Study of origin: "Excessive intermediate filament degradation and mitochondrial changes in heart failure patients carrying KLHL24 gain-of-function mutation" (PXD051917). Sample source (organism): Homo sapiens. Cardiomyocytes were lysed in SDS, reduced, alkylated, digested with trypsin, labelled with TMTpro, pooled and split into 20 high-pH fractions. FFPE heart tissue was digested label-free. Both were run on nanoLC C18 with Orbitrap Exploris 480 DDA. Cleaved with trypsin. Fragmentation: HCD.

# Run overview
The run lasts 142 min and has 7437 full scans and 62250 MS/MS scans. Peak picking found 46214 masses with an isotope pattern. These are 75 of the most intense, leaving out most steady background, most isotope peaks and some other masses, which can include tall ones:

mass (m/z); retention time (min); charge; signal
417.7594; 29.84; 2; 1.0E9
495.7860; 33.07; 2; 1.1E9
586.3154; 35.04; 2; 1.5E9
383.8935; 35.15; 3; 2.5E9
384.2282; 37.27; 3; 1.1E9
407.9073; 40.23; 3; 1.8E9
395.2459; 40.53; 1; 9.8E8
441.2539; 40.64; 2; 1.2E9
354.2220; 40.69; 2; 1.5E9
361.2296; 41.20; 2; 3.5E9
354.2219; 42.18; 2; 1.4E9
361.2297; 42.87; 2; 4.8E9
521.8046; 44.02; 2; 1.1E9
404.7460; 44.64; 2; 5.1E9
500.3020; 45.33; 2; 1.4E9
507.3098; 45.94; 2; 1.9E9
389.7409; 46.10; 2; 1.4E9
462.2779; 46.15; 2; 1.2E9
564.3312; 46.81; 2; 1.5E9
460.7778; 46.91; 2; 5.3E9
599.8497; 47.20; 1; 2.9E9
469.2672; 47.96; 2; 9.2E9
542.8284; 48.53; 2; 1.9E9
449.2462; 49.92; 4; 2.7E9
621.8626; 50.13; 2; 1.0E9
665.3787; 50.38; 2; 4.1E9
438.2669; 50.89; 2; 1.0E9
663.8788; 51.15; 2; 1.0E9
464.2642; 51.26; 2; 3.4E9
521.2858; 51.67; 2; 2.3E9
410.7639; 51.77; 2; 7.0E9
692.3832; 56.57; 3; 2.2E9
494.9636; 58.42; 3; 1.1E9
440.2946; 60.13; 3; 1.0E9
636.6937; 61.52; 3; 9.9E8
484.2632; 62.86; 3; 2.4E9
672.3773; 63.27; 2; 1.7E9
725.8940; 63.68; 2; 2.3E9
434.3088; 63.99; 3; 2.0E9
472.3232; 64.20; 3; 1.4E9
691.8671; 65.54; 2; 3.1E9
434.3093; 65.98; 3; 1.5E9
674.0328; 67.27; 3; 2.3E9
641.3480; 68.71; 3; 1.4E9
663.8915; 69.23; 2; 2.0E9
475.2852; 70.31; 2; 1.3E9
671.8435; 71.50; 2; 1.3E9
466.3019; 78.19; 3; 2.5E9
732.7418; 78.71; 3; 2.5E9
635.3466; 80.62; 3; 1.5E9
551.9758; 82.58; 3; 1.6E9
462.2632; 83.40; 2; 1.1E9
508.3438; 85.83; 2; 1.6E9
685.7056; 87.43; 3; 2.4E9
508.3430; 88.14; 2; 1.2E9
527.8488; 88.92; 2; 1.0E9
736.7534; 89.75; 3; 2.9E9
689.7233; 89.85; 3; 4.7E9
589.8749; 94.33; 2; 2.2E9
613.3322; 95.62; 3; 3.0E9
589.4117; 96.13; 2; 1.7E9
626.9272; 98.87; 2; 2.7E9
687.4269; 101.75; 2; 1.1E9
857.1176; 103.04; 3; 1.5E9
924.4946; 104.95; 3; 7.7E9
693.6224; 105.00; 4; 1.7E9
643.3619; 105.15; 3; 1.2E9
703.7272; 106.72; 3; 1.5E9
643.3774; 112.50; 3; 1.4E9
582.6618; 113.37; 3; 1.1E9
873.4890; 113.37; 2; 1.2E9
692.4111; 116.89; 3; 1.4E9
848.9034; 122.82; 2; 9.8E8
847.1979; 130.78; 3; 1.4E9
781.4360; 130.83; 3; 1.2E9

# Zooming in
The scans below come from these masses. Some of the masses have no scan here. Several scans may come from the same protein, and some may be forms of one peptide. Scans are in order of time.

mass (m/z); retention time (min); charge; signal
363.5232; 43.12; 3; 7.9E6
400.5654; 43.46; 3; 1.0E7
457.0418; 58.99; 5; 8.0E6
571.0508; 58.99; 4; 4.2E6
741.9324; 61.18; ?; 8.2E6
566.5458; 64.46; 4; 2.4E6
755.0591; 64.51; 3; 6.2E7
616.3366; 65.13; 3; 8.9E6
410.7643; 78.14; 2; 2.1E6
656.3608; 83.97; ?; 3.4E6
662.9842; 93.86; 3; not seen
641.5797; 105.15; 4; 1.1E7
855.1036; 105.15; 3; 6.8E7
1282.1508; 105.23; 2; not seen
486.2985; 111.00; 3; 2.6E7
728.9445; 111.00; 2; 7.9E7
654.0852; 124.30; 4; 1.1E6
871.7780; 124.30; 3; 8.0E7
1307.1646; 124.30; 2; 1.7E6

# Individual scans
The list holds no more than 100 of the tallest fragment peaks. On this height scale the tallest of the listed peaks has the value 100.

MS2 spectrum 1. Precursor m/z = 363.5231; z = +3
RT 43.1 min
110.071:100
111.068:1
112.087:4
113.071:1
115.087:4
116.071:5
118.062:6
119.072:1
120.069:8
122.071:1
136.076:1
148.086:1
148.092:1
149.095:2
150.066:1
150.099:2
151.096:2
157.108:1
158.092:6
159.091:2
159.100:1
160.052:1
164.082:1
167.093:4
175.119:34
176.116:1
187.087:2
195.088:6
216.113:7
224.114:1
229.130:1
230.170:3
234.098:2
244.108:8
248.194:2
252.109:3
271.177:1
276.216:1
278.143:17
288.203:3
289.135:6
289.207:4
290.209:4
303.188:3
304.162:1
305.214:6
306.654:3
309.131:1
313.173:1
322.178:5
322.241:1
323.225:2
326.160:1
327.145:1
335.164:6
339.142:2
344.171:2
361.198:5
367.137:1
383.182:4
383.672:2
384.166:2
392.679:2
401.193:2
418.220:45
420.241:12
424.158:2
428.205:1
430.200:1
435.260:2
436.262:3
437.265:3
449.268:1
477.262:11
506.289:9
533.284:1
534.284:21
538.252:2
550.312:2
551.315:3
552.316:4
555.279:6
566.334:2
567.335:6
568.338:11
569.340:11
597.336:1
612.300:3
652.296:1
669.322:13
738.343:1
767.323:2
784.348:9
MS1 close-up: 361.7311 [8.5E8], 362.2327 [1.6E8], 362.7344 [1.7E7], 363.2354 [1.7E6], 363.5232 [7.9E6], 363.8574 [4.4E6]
Assigned peaks: no ion series assigned
Top candidate: unassigned

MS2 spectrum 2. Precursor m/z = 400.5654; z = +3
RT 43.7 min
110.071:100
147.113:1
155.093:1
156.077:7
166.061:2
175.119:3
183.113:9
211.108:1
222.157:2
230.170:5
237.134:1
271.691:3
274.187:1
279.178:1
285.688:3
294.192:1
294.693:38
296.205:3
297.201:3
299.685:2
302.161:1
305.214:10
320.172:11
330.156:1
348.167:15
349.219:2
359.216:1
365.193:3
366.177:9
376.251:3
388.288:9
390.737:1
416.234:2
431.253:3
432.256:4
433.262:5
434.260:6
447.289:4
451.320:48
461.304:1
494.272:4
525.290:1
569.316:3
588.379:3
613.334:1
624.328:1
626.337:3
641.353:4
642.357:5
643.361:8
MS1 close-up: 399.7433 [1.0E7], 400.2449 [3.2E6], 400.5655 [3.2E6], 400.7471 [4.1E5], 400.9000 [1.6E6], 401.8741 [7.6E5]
Assigned peaks: Imm-H at 110.071; y1 at 175.119; y2 at 274.187; tag ion at 305.214; b1 at 376.251; b2 at 447.289; y4 at 525.290
Top candidate: [+304.2071]-AAVENHVR
Confidence in the match: 0.95

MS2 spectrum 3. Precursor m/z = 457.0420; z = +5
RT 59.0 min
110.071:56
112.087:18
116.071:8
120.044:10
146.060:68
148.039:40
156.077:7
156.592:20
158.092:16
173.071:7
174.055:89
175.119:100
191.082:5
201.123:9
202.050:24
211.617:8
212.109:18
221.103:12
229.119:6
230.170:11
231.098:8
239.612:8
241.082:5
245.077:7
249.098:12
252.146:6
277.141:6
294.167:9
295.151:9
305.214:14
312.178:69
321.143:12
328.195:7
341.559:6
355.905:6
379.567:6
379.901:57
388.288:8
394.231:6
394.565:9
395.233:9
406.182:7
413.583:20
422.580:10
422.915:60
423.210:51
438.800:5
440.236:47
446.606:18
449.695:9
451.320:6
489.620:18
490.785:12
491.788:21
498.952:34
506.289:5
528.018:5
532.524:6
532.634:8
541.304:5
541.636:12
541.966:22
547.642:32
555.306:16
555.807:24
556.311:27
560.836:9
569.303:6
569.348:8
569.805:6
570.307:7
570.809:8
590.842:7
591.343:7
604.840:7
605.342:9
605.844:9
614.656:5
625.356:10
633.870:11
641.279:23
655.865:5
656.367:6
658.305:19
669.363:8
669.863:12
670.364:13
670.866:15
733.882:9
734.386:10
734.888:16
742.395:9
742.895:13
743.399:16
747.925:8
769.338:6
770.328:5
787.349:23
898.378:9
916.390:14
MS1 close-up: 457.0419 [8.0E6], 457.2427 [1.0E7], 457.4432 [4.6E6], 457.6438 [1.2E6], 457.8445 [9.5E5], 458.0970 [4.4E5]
Assigned peaks: Imm-H at 110.071; Imm-R-NH3 at 112.087; y2++ at 156.592; y1-NH3 at 158.092; y1 at 175.119; int EV-CO at 201.123; y3-NH3++ at 212.109; int EV at 229.119; int ED at 245.077; y2-H2O at 294.167; y2-NH3 at 295.151; tag ion at 305.214; y2 at 312.178; y4-NH3++ at 321.143; b3+++ at 341.559; b4+++ at 379.901; b5+++ at 422.915; y3-NH3 at 423.210; b2-NH3++ at 438.800; y3 at 440.236; y6-H2O++ at 449.695; b7+++ at 498.952; b8+++ at 541.966; b4-NH3++ at 560.836; b4++ at 569.348; b9+++ at 614.656; b5-NH3++ at 625.356; b5++ at 633.870; y4-NH3 at 641.279; y4 at 658.305; b7++ at 747.925; y5-H2O at 769.338; y5-NH3 at 770.328; y5 at 787.349; y6-H2O at 898.378; y6 at 916.390
Top candidate: [+304.2071]-RK[+304.2071]EDEVEEW[+31.9898]QHR
Confidence in the match: 0.90

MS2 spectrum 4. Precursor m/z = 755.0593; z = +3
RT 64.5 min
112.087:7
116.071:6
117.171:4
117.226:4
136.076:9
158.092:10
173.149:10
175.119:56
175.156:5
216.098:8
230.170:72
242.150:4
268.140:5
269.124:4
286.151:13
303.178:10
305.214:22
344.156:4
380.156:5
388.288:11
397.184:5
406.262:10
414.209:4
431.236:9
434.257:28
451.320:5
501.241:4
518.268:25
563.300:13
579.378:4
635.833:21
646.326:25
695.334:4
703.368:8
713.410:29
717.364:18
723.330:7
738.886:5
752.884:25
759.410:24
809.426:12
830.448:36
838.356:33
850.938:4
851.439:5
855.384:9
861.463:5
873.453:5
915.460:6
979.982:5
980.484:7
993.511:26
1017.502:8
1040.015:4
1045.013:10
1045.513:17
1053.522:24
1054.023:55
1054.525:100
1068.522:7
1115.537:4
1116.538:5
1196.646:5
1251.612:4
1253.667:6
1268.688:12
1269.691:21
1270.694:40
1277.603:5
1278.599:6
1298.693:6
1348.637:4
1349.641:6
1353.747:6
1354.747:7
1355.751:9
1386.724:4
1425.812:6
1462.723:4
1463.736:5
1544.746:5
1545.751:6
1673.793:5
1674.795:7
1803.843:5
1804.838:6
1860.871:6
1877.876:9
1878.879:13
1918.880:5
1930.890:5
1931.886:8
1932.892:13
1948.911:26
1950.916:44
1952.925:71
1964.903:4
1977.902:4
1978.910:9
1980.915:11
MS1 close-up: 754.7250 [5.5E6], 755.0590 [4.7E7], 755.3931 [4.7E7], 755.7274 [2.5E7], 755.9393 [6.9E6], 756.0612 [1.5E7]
Assigned peaks: Imm-R-NH3 at 112.087; Imm-Y at 136.076; y1-NH3 at 158.092; y1 at 175.119; y2-NH3 at 286.151; y2 at 303.178; tag ion at 305.214; int QSQ at 344.156; a1 at 406.262; y3-NH3 at 414.209; y3 at 431.236; b1 at 434.257; y4-NH3 at 501.241; y4 at 518.268; b2 at 563.300; b5++ at 635.833; y5 at 646.326; a3 at 695.334; y9++ at 713.410; b6++ at 717.364; b3 at 723.330; b7++ at 752.884; y6 at 759.410; b8++ at 809.426; y7 at 830.448; b4 at 838.356; y11++ at 850.938; y11++ 13C at 851.439; b9++ at 873.453; y12++ at 915.460; y8 at 993.511; y9 at 1425.812
Top candidate: [+304.2071]-EEC[+57.0215]DK[+304.2071]YALQSQQR
Confidence in the match: 0.99

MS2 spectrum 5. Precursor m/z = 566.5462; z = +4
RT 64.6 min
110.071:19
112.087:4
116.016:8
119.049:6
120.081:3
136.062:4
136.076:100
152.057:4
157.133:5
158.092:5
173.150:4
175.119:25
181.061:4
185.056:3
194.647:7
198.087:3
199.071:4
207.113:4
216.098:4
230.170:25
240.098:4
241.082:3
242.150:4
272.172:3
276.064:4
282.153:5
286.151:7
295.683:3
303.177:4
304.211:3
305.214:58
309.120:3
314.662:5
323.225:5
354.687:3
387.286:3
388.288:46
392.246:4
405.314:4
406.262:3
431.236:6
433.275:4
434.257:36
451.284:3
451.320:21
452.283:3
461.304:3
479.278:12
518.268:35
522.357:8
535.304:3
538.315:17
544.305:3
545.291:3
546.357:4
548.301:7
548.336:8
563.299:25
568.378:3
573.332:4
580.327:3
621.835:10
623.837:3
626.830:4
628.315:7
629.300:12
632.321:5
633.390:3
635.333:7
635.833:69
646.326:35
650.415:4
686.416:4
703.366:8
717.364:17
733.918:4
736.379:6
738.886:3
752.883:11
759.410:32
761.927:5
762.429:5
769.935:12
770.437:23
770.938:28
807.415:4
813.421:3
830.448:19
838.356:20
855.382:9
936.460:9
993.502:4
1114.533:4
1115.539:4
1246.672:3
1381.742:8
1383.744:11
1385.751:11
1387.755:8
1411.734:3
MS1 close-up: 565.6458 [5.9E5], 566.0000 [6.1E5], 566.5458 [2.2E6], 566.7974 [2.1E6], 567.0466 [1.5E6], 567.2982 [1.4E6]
The same neutral mass as scan 4, at another charge and at about the same time. Shared peaks include scan 4's y1, y2, y3, y4, y5, y6, y7 and y8.
Assigned peaks: Imm-R-NH3 at 112.087; Imm-Y at 136.076; y1-NH3 at 158.092; y1 at 175.119; int QS-H2O at 198.087; int QS at 216.098; int LQ at 242.150; int C[+57.0215]D at 276.064; y2-NH3 at 286.151; y2 at 303.177; tag ion at 305.214; y5-H2O++ at 314.662; a1 at 406.262; y3 at 431.236; b1 at 434.257; y4 at 518.268; a2 at 535.304; b2-H2O at 545.291; int DK[+304.2071] at 548.336; b2 at 563.299; b5-H2O++ at 626.830; y5-H2O at 628.315; y5-NH3 at 629.300; b5++ at 635.833; y5 at 646.326; b6++ at 717.364; b7++ at 752.883; y6 at 759.410; y7-NH3 at 813.421; y7 at 830.448; b4 at 838.356; y8 at 993.502
Top candidate: [+304.2071]-EEC[+57.0215]DK[+304.2071]YALQSQQR
Confidence in the match: 0.99
Probable second peptide in the scan: [+304.2071]-QSSEAEIQAK[+304.2071] (3+, m/z 566.99): y1 at 451.320; y2 at 522.357; y3 at 650.415; b4 at 736.379; b5 at 807.415; b6 at 936.460

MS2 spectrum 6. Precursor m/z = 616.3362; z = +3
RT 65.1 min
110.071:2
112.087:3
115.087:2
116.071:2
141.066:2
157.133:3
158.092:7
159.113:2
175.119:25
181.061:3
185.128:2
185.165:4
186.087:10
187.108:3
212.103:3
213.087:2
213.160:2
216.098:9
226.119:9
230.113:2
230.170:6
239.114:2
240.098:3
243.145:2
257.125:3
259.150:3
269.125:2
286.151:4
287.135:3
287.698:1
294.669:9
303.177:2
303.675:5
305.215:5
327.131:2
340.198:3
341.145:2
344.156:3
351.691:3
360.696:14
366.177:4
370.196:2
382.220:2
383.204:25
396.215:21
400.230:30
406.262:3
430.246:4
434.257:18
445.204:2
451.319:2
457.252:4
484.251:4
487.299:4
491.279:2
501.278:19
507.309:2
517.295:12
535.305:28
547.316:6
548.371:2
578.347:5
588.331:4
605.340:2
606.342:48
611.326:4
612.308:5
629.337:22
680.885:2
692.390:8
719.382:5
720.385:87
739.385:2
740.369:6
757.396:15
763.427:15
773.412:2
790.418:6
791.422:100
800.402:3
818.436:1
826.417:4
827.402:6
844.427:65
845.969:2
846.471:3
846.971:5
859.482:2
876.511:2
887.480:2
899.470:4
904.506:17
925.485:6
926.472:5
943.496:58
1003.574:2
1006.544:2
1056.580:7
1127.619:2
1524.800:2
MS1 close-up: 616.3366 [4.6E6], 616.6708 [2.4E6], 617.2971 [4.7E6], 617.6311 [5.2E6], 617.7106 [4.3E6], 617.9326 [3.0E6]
Assigned peaks: Imm-R-NH3 at 112.087; int AI-CO at 157.133; y1-NH3 at 158.092; int VS-CO at 159.113; y1 at 175.119; int AI at 185.128; int IV-CO at 185.165; int AN at 186.087; int VS at 187.108; int QT-H2O at 212.103; int IV at 213.160; int SQ at 216.098; int PQ at 226.119; int QT at 230.113; int QQ at 257.125; int TAN-H2O at 269.125; y2-NH3 at 286.151; int TAN at 287.135; y2 at 303.177; tag ion at 305.215; int SQQ at 344.156; y6-H2O++ at 370.196; y3-H2O at 382.220; y3-NH3 at 383.204; y3 at 400.230; a1 at 406.262; b1 at 434.257; int SQQT at 445.204; y4-NH3 at 484.251; y4 at 501.278; a2 at 507.309; b2-H2O at 517.295; b2 at 535.305; a3 at 578.347; b3-H2O at 588.331; b3 at 606.342; y5-H2O at 611.326; y5-NH3 at 612.308; y5 at 629.337; a4 at 692.390; b4 at 720.385; y6-H2O at 739.385; y6-NH3 at 740.369; y6 at 757.396; a5 at 763.427; b5-H2O at 773.412; b5 at 791.422; y7-H2O at 826.417; y7-NH3 at 827.402; y7 at 844.427; a6 at 876.511; b6-NH3 at 887.480; b6 at 904.506; y8-H2O at 925.485; y8-NH3 at 926.472; y8 at 943.496; b7 at 1003.574; y9 at 1056.580; y10 at 1127.619
Top candidate: [+304.2071]-ETANAIVSQQTPQR
Confidence in the match: 0.99

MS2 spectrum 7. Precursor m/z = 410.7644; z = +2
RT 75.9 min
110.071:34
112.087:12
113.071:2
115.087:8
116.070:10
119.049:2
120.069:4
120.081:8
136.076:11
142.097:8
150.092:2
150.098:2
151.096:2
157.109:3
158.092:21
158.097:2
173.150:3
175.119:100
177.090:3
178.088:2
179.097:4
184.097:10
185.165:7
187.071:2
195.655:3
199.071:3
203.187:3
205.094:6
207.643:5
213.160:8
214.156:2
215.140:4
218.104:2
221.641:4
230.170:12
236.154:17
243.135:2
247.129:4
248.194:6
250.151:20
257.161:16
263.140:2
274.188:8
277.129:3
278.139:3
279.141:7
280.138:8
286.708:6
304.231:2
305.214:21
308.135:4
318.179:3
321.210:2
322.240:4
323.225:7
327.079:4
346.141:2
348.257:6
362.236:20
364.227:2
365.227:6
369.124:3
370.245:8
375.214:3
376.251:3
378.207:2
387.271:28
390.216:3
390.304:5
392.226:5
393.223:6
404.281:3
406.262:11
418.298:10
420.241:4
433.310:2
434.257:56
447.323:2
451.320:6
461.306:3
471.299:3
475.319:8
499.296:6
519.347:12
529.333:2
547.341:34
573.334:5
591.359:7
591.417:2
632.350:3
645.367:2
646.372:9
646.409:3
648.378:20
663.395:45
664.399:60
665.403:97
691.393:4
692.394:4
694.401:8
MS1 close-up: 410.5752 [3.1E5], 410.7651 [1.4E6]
Assigned peaks: no ion series assigned
Top candidate: no reliable match

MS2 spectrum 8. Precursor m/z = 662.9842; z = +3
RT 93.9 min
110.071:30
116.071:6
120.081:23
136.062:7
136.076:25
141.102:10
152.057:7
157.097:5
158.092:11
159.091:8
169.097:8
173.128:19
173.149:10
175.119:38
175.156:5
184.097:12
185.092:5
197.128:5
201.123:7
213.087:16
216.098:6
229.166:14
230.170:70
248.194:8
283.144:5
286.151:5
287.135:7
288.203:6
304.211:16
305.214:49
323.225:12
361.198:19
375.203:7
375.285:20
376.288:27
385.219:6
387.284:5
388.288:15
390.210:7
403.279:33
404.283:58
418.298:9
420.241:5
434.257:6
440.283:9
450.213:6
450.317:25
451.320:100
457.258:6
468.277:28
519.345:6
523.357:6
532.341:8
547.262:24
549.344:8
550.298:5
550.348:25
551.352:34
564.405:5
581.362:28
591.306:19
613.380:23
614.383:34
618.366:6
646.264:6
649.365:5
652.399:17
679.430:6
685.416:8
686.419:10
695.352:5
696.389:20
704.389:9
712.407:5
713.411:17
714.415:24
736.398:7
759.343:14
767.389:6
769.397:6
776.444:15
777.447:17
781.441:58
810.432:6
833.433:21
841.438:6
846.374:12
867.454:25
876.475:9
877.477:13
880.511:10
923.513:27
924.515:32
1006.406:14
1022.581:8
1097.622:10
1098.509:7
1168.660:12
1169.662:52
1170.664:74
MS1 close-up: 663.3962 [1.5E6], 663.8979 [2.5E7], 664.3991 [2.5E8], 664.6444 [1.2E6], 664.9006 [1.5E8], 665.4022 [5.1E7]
Assigned peaks: Imm-Y at 136.076; y1-NH3 at 158.092; Imm-W at 159.091; y1 at 175.119; tag ion at 305.214; y2 at 361.198; a1 at 440.283; b1 at 468.277; y4 at 547.262; b2 at 581.362; b3 at 696.389; y6 at 759.343; b4 at 810.432; y7 at 846.374; b5 at 867.454; y8 at 1006.406
Top candidate: [+304.2071]-YLDNGLC[+57.0215]SPDGEWR isolated at M+1
Confidence in the match: 0.99

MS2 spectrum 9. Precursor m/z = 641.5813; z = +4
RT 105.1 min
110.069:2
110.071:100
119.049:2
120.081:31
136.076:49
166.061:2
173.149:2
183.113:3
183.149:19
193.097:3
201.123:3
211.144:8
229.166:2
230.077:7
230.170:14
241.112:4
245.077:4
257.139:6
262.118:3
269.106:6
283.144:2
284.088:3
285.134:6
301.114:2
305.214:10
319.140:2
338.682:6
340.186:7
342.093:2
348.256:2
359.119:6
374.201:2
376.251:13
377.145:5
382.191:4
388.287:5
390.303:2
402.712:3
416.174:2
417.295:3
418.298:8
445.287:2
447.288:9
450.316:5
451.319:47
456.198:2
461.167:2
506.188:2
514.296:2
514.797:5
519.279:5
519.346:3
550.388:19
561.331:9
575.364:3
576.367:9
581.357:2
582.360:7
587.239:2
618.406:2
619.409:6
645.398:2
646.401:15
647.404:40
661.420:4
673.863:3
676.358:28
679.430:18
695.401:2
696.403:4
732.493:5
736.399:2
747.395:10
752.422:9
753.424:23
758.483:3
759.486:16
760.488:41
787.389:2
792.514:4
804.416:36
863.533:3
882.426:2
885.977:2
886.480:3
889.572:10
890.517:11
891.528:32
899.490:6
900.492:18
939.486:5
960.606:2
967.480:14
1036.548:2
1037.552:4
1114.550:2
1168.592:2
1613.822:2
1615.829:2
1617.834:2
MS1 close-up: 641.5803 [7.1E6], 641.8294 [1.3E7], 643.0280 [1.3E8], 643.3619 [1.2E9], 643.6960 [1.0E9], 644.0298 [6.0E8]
Assigned peaks: Imm-F at 120.081; Imm-Y at 136.076; int AND at 301.114; tag ion at 305.214; int PIE at 340.186; a1 at 348.256; int NDE at 359.119; b1 at 376.251; int FND at 377.145; y5++ at 445.287; b2 at 447.288; y1 at 451.319; int FNDE at 506.188; y2 at 550.388; b3 at 561.331; y3-H2O at 661.420; b4 at 676.358; y3 at 679.430; b5 at 747.395; b6-NH3 at 787.389; y4 at 792.514; b6 at 804.416; y5 at 889.572; a7 at 939.486; y6 at 960.606; b7 at 967.480; b8 at 1114.550
Top candidate: [+304.2071]-AANDAGYFNDEMAPIEVK[+304.2071]
Confidence in the match: 0.99

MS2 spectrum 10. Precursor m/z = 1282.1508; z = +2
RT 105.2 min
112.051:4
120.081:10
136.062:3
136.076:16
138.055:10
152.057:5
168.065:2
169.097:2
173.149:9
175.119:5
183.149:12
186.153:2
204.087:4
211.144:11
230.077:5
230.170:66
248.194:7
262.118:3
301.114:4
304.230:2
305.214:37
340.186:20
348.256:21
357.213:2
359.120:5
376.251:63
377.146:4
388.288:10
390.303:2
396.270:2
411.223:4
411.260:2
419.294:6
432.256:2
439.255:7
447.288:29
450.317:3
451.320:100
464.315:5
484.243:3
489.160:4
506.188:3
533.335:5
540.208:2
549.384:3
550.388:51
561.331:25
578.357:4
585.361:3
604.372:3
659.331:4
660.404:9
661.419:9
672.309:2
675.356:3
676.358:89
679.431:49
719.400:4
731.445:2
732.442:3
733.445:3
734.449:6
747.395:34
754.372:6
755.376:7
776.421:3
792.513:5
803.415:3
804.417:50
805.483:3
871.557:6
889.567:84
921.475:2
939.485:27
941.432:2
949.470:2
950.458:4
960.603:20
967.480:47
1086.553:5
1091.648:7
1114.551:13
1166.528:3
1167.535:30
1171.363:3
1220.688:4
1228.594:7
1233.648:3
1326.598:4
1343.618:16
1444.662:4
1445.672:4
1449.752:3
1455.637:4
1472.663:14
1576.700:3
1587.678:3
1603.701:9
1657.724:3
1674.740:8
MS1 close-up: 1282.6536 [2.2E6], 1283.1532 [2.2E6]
The same neutral mass as scan 9, at another charge and at about the same time. The peaks in common include scan 9's b7, b8, y1, y2, y3, y4, y5 and y6.
Assigned peaks: Imm-F at 120.081; Imm-Y at 136.076; int AP at 169.097; int PI-CO at 183.149; int PI at 211.144; int ND at 230.077; int FN at 262.118; int AND at 301.114; tag ion at 305.214; int PIE at 340.186; a1 at 348.256; int NDE at 359.120; b1 at 376.251; int FND at 377.146; int APIE at 411.223; a2 at 419.294; int PIEV at 439.255; b2 at 447.288; y1 at 451.320; int FNDE at 506.188; a3 at 533.335; int YFND at 540.208; y2 at 550.388; b3 at 561.331; b4-NH3 at 659.331; y3-H2O at 661.419; b4 at 676.358; y3 at 679.431; a5 at 719.400; b5 at 747.395; a6 at 776.421; y4 at 792.513; b6 at 804.417; y5-H2O at 871.557; y5 at 889.567; a7 at 939.485; b7-H2O at 949.470; b7-NH3 at 950.458; y6 at 960.603; b7 at 967.480; a8 at 1086.553; y7 at 1091.648; b8 at 1114.551; y8 at 1220.688; b9 at 1228.594; b10-NH3 at 1326.598; b10 at 1343.618; a11 at 1444.662; a11 13C at 1445.672; y10 at 1449.752; b11-NH3 at 1455.637; b11 at 1472.663; b12 at 1603.701; b13-NH3 at 1657.724; b13 at 1674.740
Top candidate: [+304.2071]-AANDAGYFNDEMAPIEVK[+304.2071]
Confidence in the match: 0.99

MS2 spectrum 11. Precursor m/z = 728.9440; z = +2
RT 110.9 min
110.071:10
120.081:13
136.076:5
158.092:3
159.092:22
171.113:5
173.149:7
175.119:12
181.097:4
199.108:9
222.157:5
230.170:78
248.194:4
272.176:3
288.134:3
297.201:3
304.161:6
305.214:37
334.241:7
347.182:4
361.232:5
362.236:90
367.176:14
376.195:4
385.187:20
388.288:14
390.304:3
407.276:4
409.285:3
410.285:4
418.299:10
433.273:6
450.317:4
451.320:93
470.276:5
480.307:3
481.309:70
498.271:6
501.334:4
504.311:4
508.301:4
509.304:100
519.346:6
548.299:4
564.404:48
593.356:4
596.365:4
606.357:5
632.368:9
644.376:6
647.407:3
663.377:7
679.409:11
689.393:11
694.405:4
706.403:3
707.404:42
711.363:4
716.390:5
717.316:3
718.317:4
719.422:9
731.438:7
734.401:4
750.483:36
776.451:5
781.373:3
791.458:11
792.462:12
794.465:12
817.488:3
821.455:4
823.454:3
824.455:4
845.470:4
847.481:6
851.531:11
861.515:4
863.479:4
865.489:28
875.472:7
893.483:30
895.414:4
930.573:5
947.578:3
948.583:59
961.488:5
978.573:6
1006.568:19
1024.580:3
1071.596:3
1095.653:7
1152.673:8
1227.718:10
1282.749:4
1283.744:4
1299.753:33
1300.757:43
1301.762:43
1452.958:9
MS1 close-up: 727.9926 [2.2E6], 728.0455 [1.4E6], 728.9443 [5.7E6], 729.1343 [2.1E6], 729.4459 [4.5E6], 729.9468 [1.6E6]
Assigned peaks: Imm-F at 120.081; Imm-W at 159.092; int PT-CO at 171.113; int PT-H2O at 181.097; int PT at 199.108; int TW at 288.134; tag ion at 305.214; a1 at 334.241; b1 at 362.236; int PTW-H2O at 367.176; int PTW at 385.187; y1 at 451.320; a2 at 481.309; int PTWL at 498.271; b2 at 509.304; y2 at 564.404; b3 at 606.357; a4 at 679.409; b4-H2O at 689.393; b4 at 707.404; y3 at 750.483; y4 at 851.531; a5 at 865.489; b5-H2O at 875.472; b5 at 893.483; y5-H2O at 930.573; y5 at 948.583; a6 at 978.573; b6 at 1006.568; y6 at 1095.653
Top candidate: [+304.2071]-GFPTWLK[+304.2071]
Confidence in the match: 0.99
Probable second peptide in the scan: [+304.2071]-NEVSLVAEGFLPEDGSGR (3+, m/z 727.38): y1 at 175.119; y4 at 376.195; b2 at 548.299; y7 at 717.316; b4 at 734.401; b5 at 847.481

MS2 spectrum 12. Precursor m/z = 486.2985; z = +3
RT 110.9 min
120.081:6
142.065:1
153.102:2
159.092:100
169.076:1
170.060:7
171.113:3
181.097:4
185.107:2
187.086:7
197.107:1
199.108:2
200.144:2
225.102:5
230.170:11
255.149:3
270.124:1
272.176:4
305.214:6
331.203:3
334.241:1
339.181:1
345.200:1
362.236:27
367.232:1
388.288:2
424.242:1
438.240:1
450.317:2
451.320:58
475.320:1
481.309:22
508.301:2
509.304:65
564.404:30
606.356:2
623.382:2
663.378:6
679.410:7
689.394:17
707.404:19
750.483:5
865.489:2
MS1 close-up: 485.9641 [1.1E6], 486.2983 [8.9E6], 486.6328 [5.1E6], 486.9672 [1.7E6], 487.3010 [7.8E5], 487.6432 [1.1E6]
Same neutral mass as scan 11, in a different charge state and at about the same time. The peaks in common include scan 11's b1, b2, b3, b4, y1, y2 and y3.
Assigned peaks: Imm-F at 120.081; Imm-W at 159.092; int PT-CO at 171.113; int PT-H2O at 181.097; int PT at 199.108; tag ion at 305.214; a1 at 334.241; b1 at 362.236; y3-NH3++ at 367.232; y1 at 451.320; a2 at 481.309; b2 at 509.304; y2 at 564.404; b3 at 606.356; a4 at 679.410; b4-H2O at 689.394; b4 at 707.404; y3 at 750.483
Top candidate: [+304.2071]-GFPTWLK[+304.2071]
Confidence in the match: 0.99

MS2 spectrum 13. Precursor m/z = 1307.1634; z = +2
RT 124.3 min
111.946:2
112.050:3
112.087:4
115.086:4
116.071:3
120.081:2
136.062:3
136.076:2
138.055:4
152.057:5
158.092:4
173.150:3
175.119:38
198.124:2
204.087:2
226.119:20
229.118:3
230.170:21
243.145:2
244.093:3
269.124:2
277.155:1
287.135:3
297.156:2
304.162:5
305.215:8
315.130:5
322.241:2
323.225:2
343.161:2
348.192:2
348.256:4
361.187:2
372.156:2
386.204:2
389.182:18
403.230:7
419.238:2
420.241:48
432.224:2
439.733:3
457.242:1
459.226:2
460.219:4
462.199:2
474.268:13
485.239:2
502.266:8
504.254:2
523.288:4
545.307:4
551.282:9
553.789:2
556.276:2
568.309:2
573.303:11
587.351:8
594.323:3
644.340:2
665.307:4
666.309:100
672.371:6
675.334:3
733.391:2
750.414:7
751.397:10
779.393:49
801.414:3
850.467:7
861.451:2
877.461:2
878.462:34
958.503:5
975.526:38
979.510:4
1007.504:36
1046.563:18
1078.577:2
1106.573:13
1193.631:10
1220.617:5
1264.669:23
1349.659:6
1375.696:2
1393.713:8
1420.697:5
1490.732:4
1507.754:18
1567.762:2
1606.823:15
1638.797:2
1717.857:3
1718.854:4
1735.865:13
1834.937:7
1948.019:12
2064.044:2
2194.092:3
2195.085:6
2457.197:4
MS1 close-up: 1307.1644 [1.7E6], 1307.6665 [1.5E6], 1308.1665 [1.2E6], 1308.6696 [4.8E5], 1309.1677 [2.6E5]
Assigned peaks: Imm-R-NH3 at 112.087; Imm-F at 120.081; Imm-Y at 136.076; y1-NH3 at 158.092; y1 at 175.119; int PQ-CO at 198.124; int PQ at 226.119; int DL at 229.118; int NE at 244.093; int YL at 277.155; y2-NH3 at 287.135; int APQ at 297.156; y2 at 304.162; tag ion at 305.215; int NEA at 315.130; int EVN at 343.161; int YLA at 348.192; y3-NH3 at 386.204; int PQY at 389.182; y3 at 403.230; b1 at 420.241; y4-NH3 at 457.242; int MDLV at 459.226; int APQY at 460.219; int NEAF at 462.199; y4 at 474.268; int PQYL at 502.266; a2 at 523.288; b2 at 551.282; int PQYLA at 573.303; y5 at 587.351; b3 at 666.309; int PQYLAV at 672.371; y6-NH3 at 733.391; y6 at 750.414; a4 at 751.397; b4 at 779.393; a5 at 850.467; y7-NH3 at 861.451; b5 at 878.462; y8-NH3 at 958.503; y8 at 975.526; a6 at 979.510; b6 at 1007.504; y9 at 1046.563; a7 at 1078.577; b7 at 1106.573; y10 at 1193.631; b8 at 1220.617; y11 at 1264.669; b9 at 1349.659; y12-H2O at 1375.696; y12 at 1393.713; b10 at 1420.697; y13-NH3 at 1490.732; y13 at 1507.754; b11 at 1567.762; y14 at 1606.823; b12 at 1638.797; b13-H2O at 1717.857; b13-H2O 13C at 1718.854; b13 at 1735.865; y16 at 1834.937; y17 at 1948.019; y19 at 2194.092; y19 13C at 2195.085
Top candidate: [+304.2071]-DMDLVEVNEAFAPQYLAVER
Confidence in the match: 0.99

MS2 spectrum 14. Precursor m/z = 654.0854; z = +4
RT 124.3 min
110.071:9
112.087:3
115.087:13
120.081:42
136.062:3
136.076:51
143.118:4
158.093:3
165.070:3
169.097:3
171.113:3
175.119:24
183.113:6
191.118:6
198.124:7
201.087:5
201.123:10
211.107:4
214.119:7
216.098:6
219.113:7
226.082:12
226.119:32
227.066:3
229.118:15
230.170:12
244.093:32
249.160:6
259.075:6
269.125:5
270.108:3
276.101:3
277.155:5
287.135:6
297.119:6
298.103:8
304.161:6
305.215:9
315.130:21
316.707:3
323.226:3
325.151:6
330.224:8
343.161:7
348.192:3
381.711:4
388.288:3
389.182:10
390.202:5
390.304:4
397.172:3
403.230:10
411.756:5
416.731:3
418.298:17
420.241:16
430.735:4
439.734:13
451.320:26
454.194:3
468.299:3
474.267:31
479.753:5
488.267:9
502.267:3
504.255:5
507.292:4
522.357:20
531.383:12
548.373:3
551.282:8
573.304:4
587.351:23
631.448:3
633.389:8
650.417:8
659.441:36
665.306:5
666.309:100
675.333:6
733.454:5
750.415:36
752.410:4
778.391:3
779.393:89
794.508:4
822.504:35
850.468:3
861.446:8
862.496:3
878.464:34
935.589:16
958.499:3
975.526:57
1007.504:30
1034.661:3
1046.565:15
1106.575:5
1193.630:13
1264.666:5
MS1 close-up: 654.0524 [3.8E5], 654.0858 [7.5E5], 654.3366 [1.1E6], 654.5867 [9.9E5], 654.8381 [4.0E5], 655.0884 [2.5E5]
Same neutral mass as scan 13, in a different charge state and at about the same time. Recurring here: that scan's y3, y4, y5, y6, y8, y9, y10 and y11.
Assigned peaks: Imm-R-NH3 at 112.087; Imm-F at 120.081; Imm-Y at 136.076; int AV-CO at 143.118; y1-NH3 at 158.093; int AP at 169.097; int AV at 171.113; y1 at 175.119; int AF-CO at 191.118; int PQ-CO at 198.124; int EA at 201.087; int DL-CO at 201.123; int VN at 214.119; int NE-CO at 216.098; int AF at 219.113; int NE-H2O at 226.082; int PQ at 226.119; int DL at 229.118; int NE at 244.093; int YL-CO at 249.160; int YL at 277.155; y2-NH3 at 287.135; int NEA-H2O at 297.119; y2 at 304.161; tag ion at 305.215; int NEA at 315.130; int EVN-H2O at 325.151; int EVN at 343.161; int YLA at 348.192; int PQY at 389.182; y3 at 403.230; b1 at 420.241; y7-H2O++ at 430.735; y4 at 474.267; y8-NH3++ at 479.753; y8++ at 488.267; int PQYL at 502.267; b2 at 551.282; int PQYLA at 573.304; y5 at 587.351; b3 at 666.309; y6 at 750.415; b4 at 779.393; a5 at 850.468; y7-NH3 at 861.446; b5 at 878.464; y8-NH3 at 958.499; y8 at 975.526; b6 at 1007.504; y9 at 1046.565; b7 at 1106.575; y10 at 1193.630; y11 at 1264.666
Top candidate: [+304.2071]-DMDLVEVNEAFAPQYLAVER
Confidence in the match: 0.99
Probable second peptide in the scan: [+304.2071]-IIQYIVEM[+15.9949]QAK[+304.2071] (3+, m/z 654.05): y1 at 451.320; y2 at 522.357; b2 at 531.383; y3 at 650.417; b3 at 659.441; b4 at 822.504; b5 at 935.589; b6 at 1034.661

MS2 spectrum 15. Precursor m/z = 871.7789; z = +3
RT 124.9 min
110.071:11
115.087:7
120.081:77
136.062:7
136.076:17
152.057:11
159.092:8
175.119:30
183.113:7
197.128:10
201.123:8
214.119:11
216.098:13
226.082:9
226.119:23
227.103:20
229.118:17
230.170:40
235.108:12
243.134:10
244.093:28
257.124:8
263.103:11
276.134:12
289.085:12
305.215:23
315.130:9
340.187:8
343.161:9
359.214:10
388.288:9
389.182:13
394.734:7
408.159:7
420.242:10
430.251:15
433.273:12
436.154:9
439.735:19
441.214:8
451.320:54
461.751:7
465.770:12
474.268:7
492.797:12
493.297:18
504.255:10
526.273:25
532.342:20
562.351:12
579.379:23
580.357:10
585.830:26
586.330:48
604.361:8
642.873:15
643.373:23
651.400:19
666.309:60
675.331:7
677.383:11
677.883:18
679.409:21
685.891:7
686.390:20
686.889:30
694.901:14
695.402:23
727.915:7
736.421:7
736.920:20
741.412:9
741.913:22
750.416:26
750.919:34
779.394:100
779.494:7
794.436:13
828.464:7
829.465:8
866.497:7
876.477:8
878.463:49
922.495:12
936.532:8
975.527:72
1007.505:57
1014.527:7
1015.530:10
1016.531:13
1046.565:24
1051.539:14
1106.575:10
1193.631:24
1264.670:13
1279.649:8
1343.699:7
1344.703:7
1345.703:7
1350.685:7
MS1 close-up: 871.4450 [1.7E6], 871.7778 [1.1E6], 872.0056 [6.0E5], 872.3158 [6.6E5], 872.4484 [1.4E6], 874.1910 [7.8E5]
Same neutral mass as scan 14, at another charge. Recurring here: scan 14's b7, y1, y4, y6, y8, y9, y10 and y11.
Assigned peaks: Imm-F at 120.081; Imm-Y at 136.076; y1 at 175.119; tag ion at 305.215; int NEA at 315.130; int EVN at 343.161; int PQY at 389.182; b1 at 420.242; y4 at 474.268; b3 at 666.309; y6 at 750.416; b4 at 779.394; b5 at 878.463; y8 at 975.527; b6 at 1007.505; y9 at 1046.565; b7 at 1106.575; y10 at 1193.631; y11 at 1264.670
Top candidate: [+304.2071]-DMDLVEVNEAFAPQYLAVER
Confidence in the match: 0.98

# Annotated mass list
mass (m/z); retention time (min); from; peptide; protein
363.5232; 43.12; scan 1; no label; -
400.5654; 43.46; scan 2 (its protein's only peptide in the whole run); [+304.2071]-AAVENHVR; RPIA (rests on one peptide)
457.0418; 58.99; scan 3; [+304.2071]-RK[+304.2071]EDEVEEW[+31.9898]QHR; EZR
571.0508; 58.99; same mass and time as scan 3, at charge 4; [+304.2071]-RK[+304.2071]EDEVEEW[+31.9898]QHR; EZR
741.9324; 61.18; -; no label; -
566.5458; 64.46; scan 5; [+304.2071]-EEC[+57.0215]DK[+304.2071]YALQSQQR; ACAA2
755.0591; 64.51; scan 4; [+304.2071]-EEC[+57.0215]DK[+304.2071]YALQSQQR; ACAA2
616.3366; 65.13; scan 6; [+304.2071]-ETANAIVSQQTPQR; RFC3
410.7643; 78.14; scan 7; no label; -
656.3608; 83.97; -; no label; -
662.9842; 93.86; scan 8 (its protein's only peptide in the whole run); [+304.2071]-YLDNGLC[+57.0215]SPDGEWR isolated at M+1; IDUA (rests on one peptide)
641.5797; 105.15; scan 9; [+304.2071]-AANDAGYFNDEMAPIEVK[+304.2071]; ACAA2
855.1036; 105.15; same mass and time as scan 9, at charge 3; [+304.2071]-AANDAGYFNDEMAPIEVK[+304.2071]; ACAA2
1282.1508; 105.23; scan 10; [+304.2071]-AANDAGYFNDEMAPIEVK[+304.2071]; ACAA2
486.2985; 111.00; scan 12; [+304.2071]-GFPTWLK[+304.2071]; EZR
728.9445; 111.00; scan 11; [+304.2071]-GFPTWLK[+304.2071]; EZR
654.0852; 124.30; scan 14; [+304.2071]-DMDLVEVNEAFAPQYLAVER; ACAA2
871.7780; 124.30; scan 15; [+304.2071]-DMDLVEVNEAFAPQYLAVER; ACAA2
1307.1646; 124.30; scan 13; [+304.2071]-DMDLVEVNEAFAPQYLAVER; ACAA2

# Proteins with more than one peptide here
- Scans 3, 11 and 12: 2 peptides of Ezrin (EZR, P15311). These scans cover residues 54-60 and 437-448 of its 586 residues.
- Scans 4, 5, 9, 10, 13, 14 and 15: 3 peptides of 3-ketoacyl-CoA thiolase, mitochondrial (ACAA2, P42765). These scans cover residues 177-189, 192-209 and 313-332 of its 397 residues.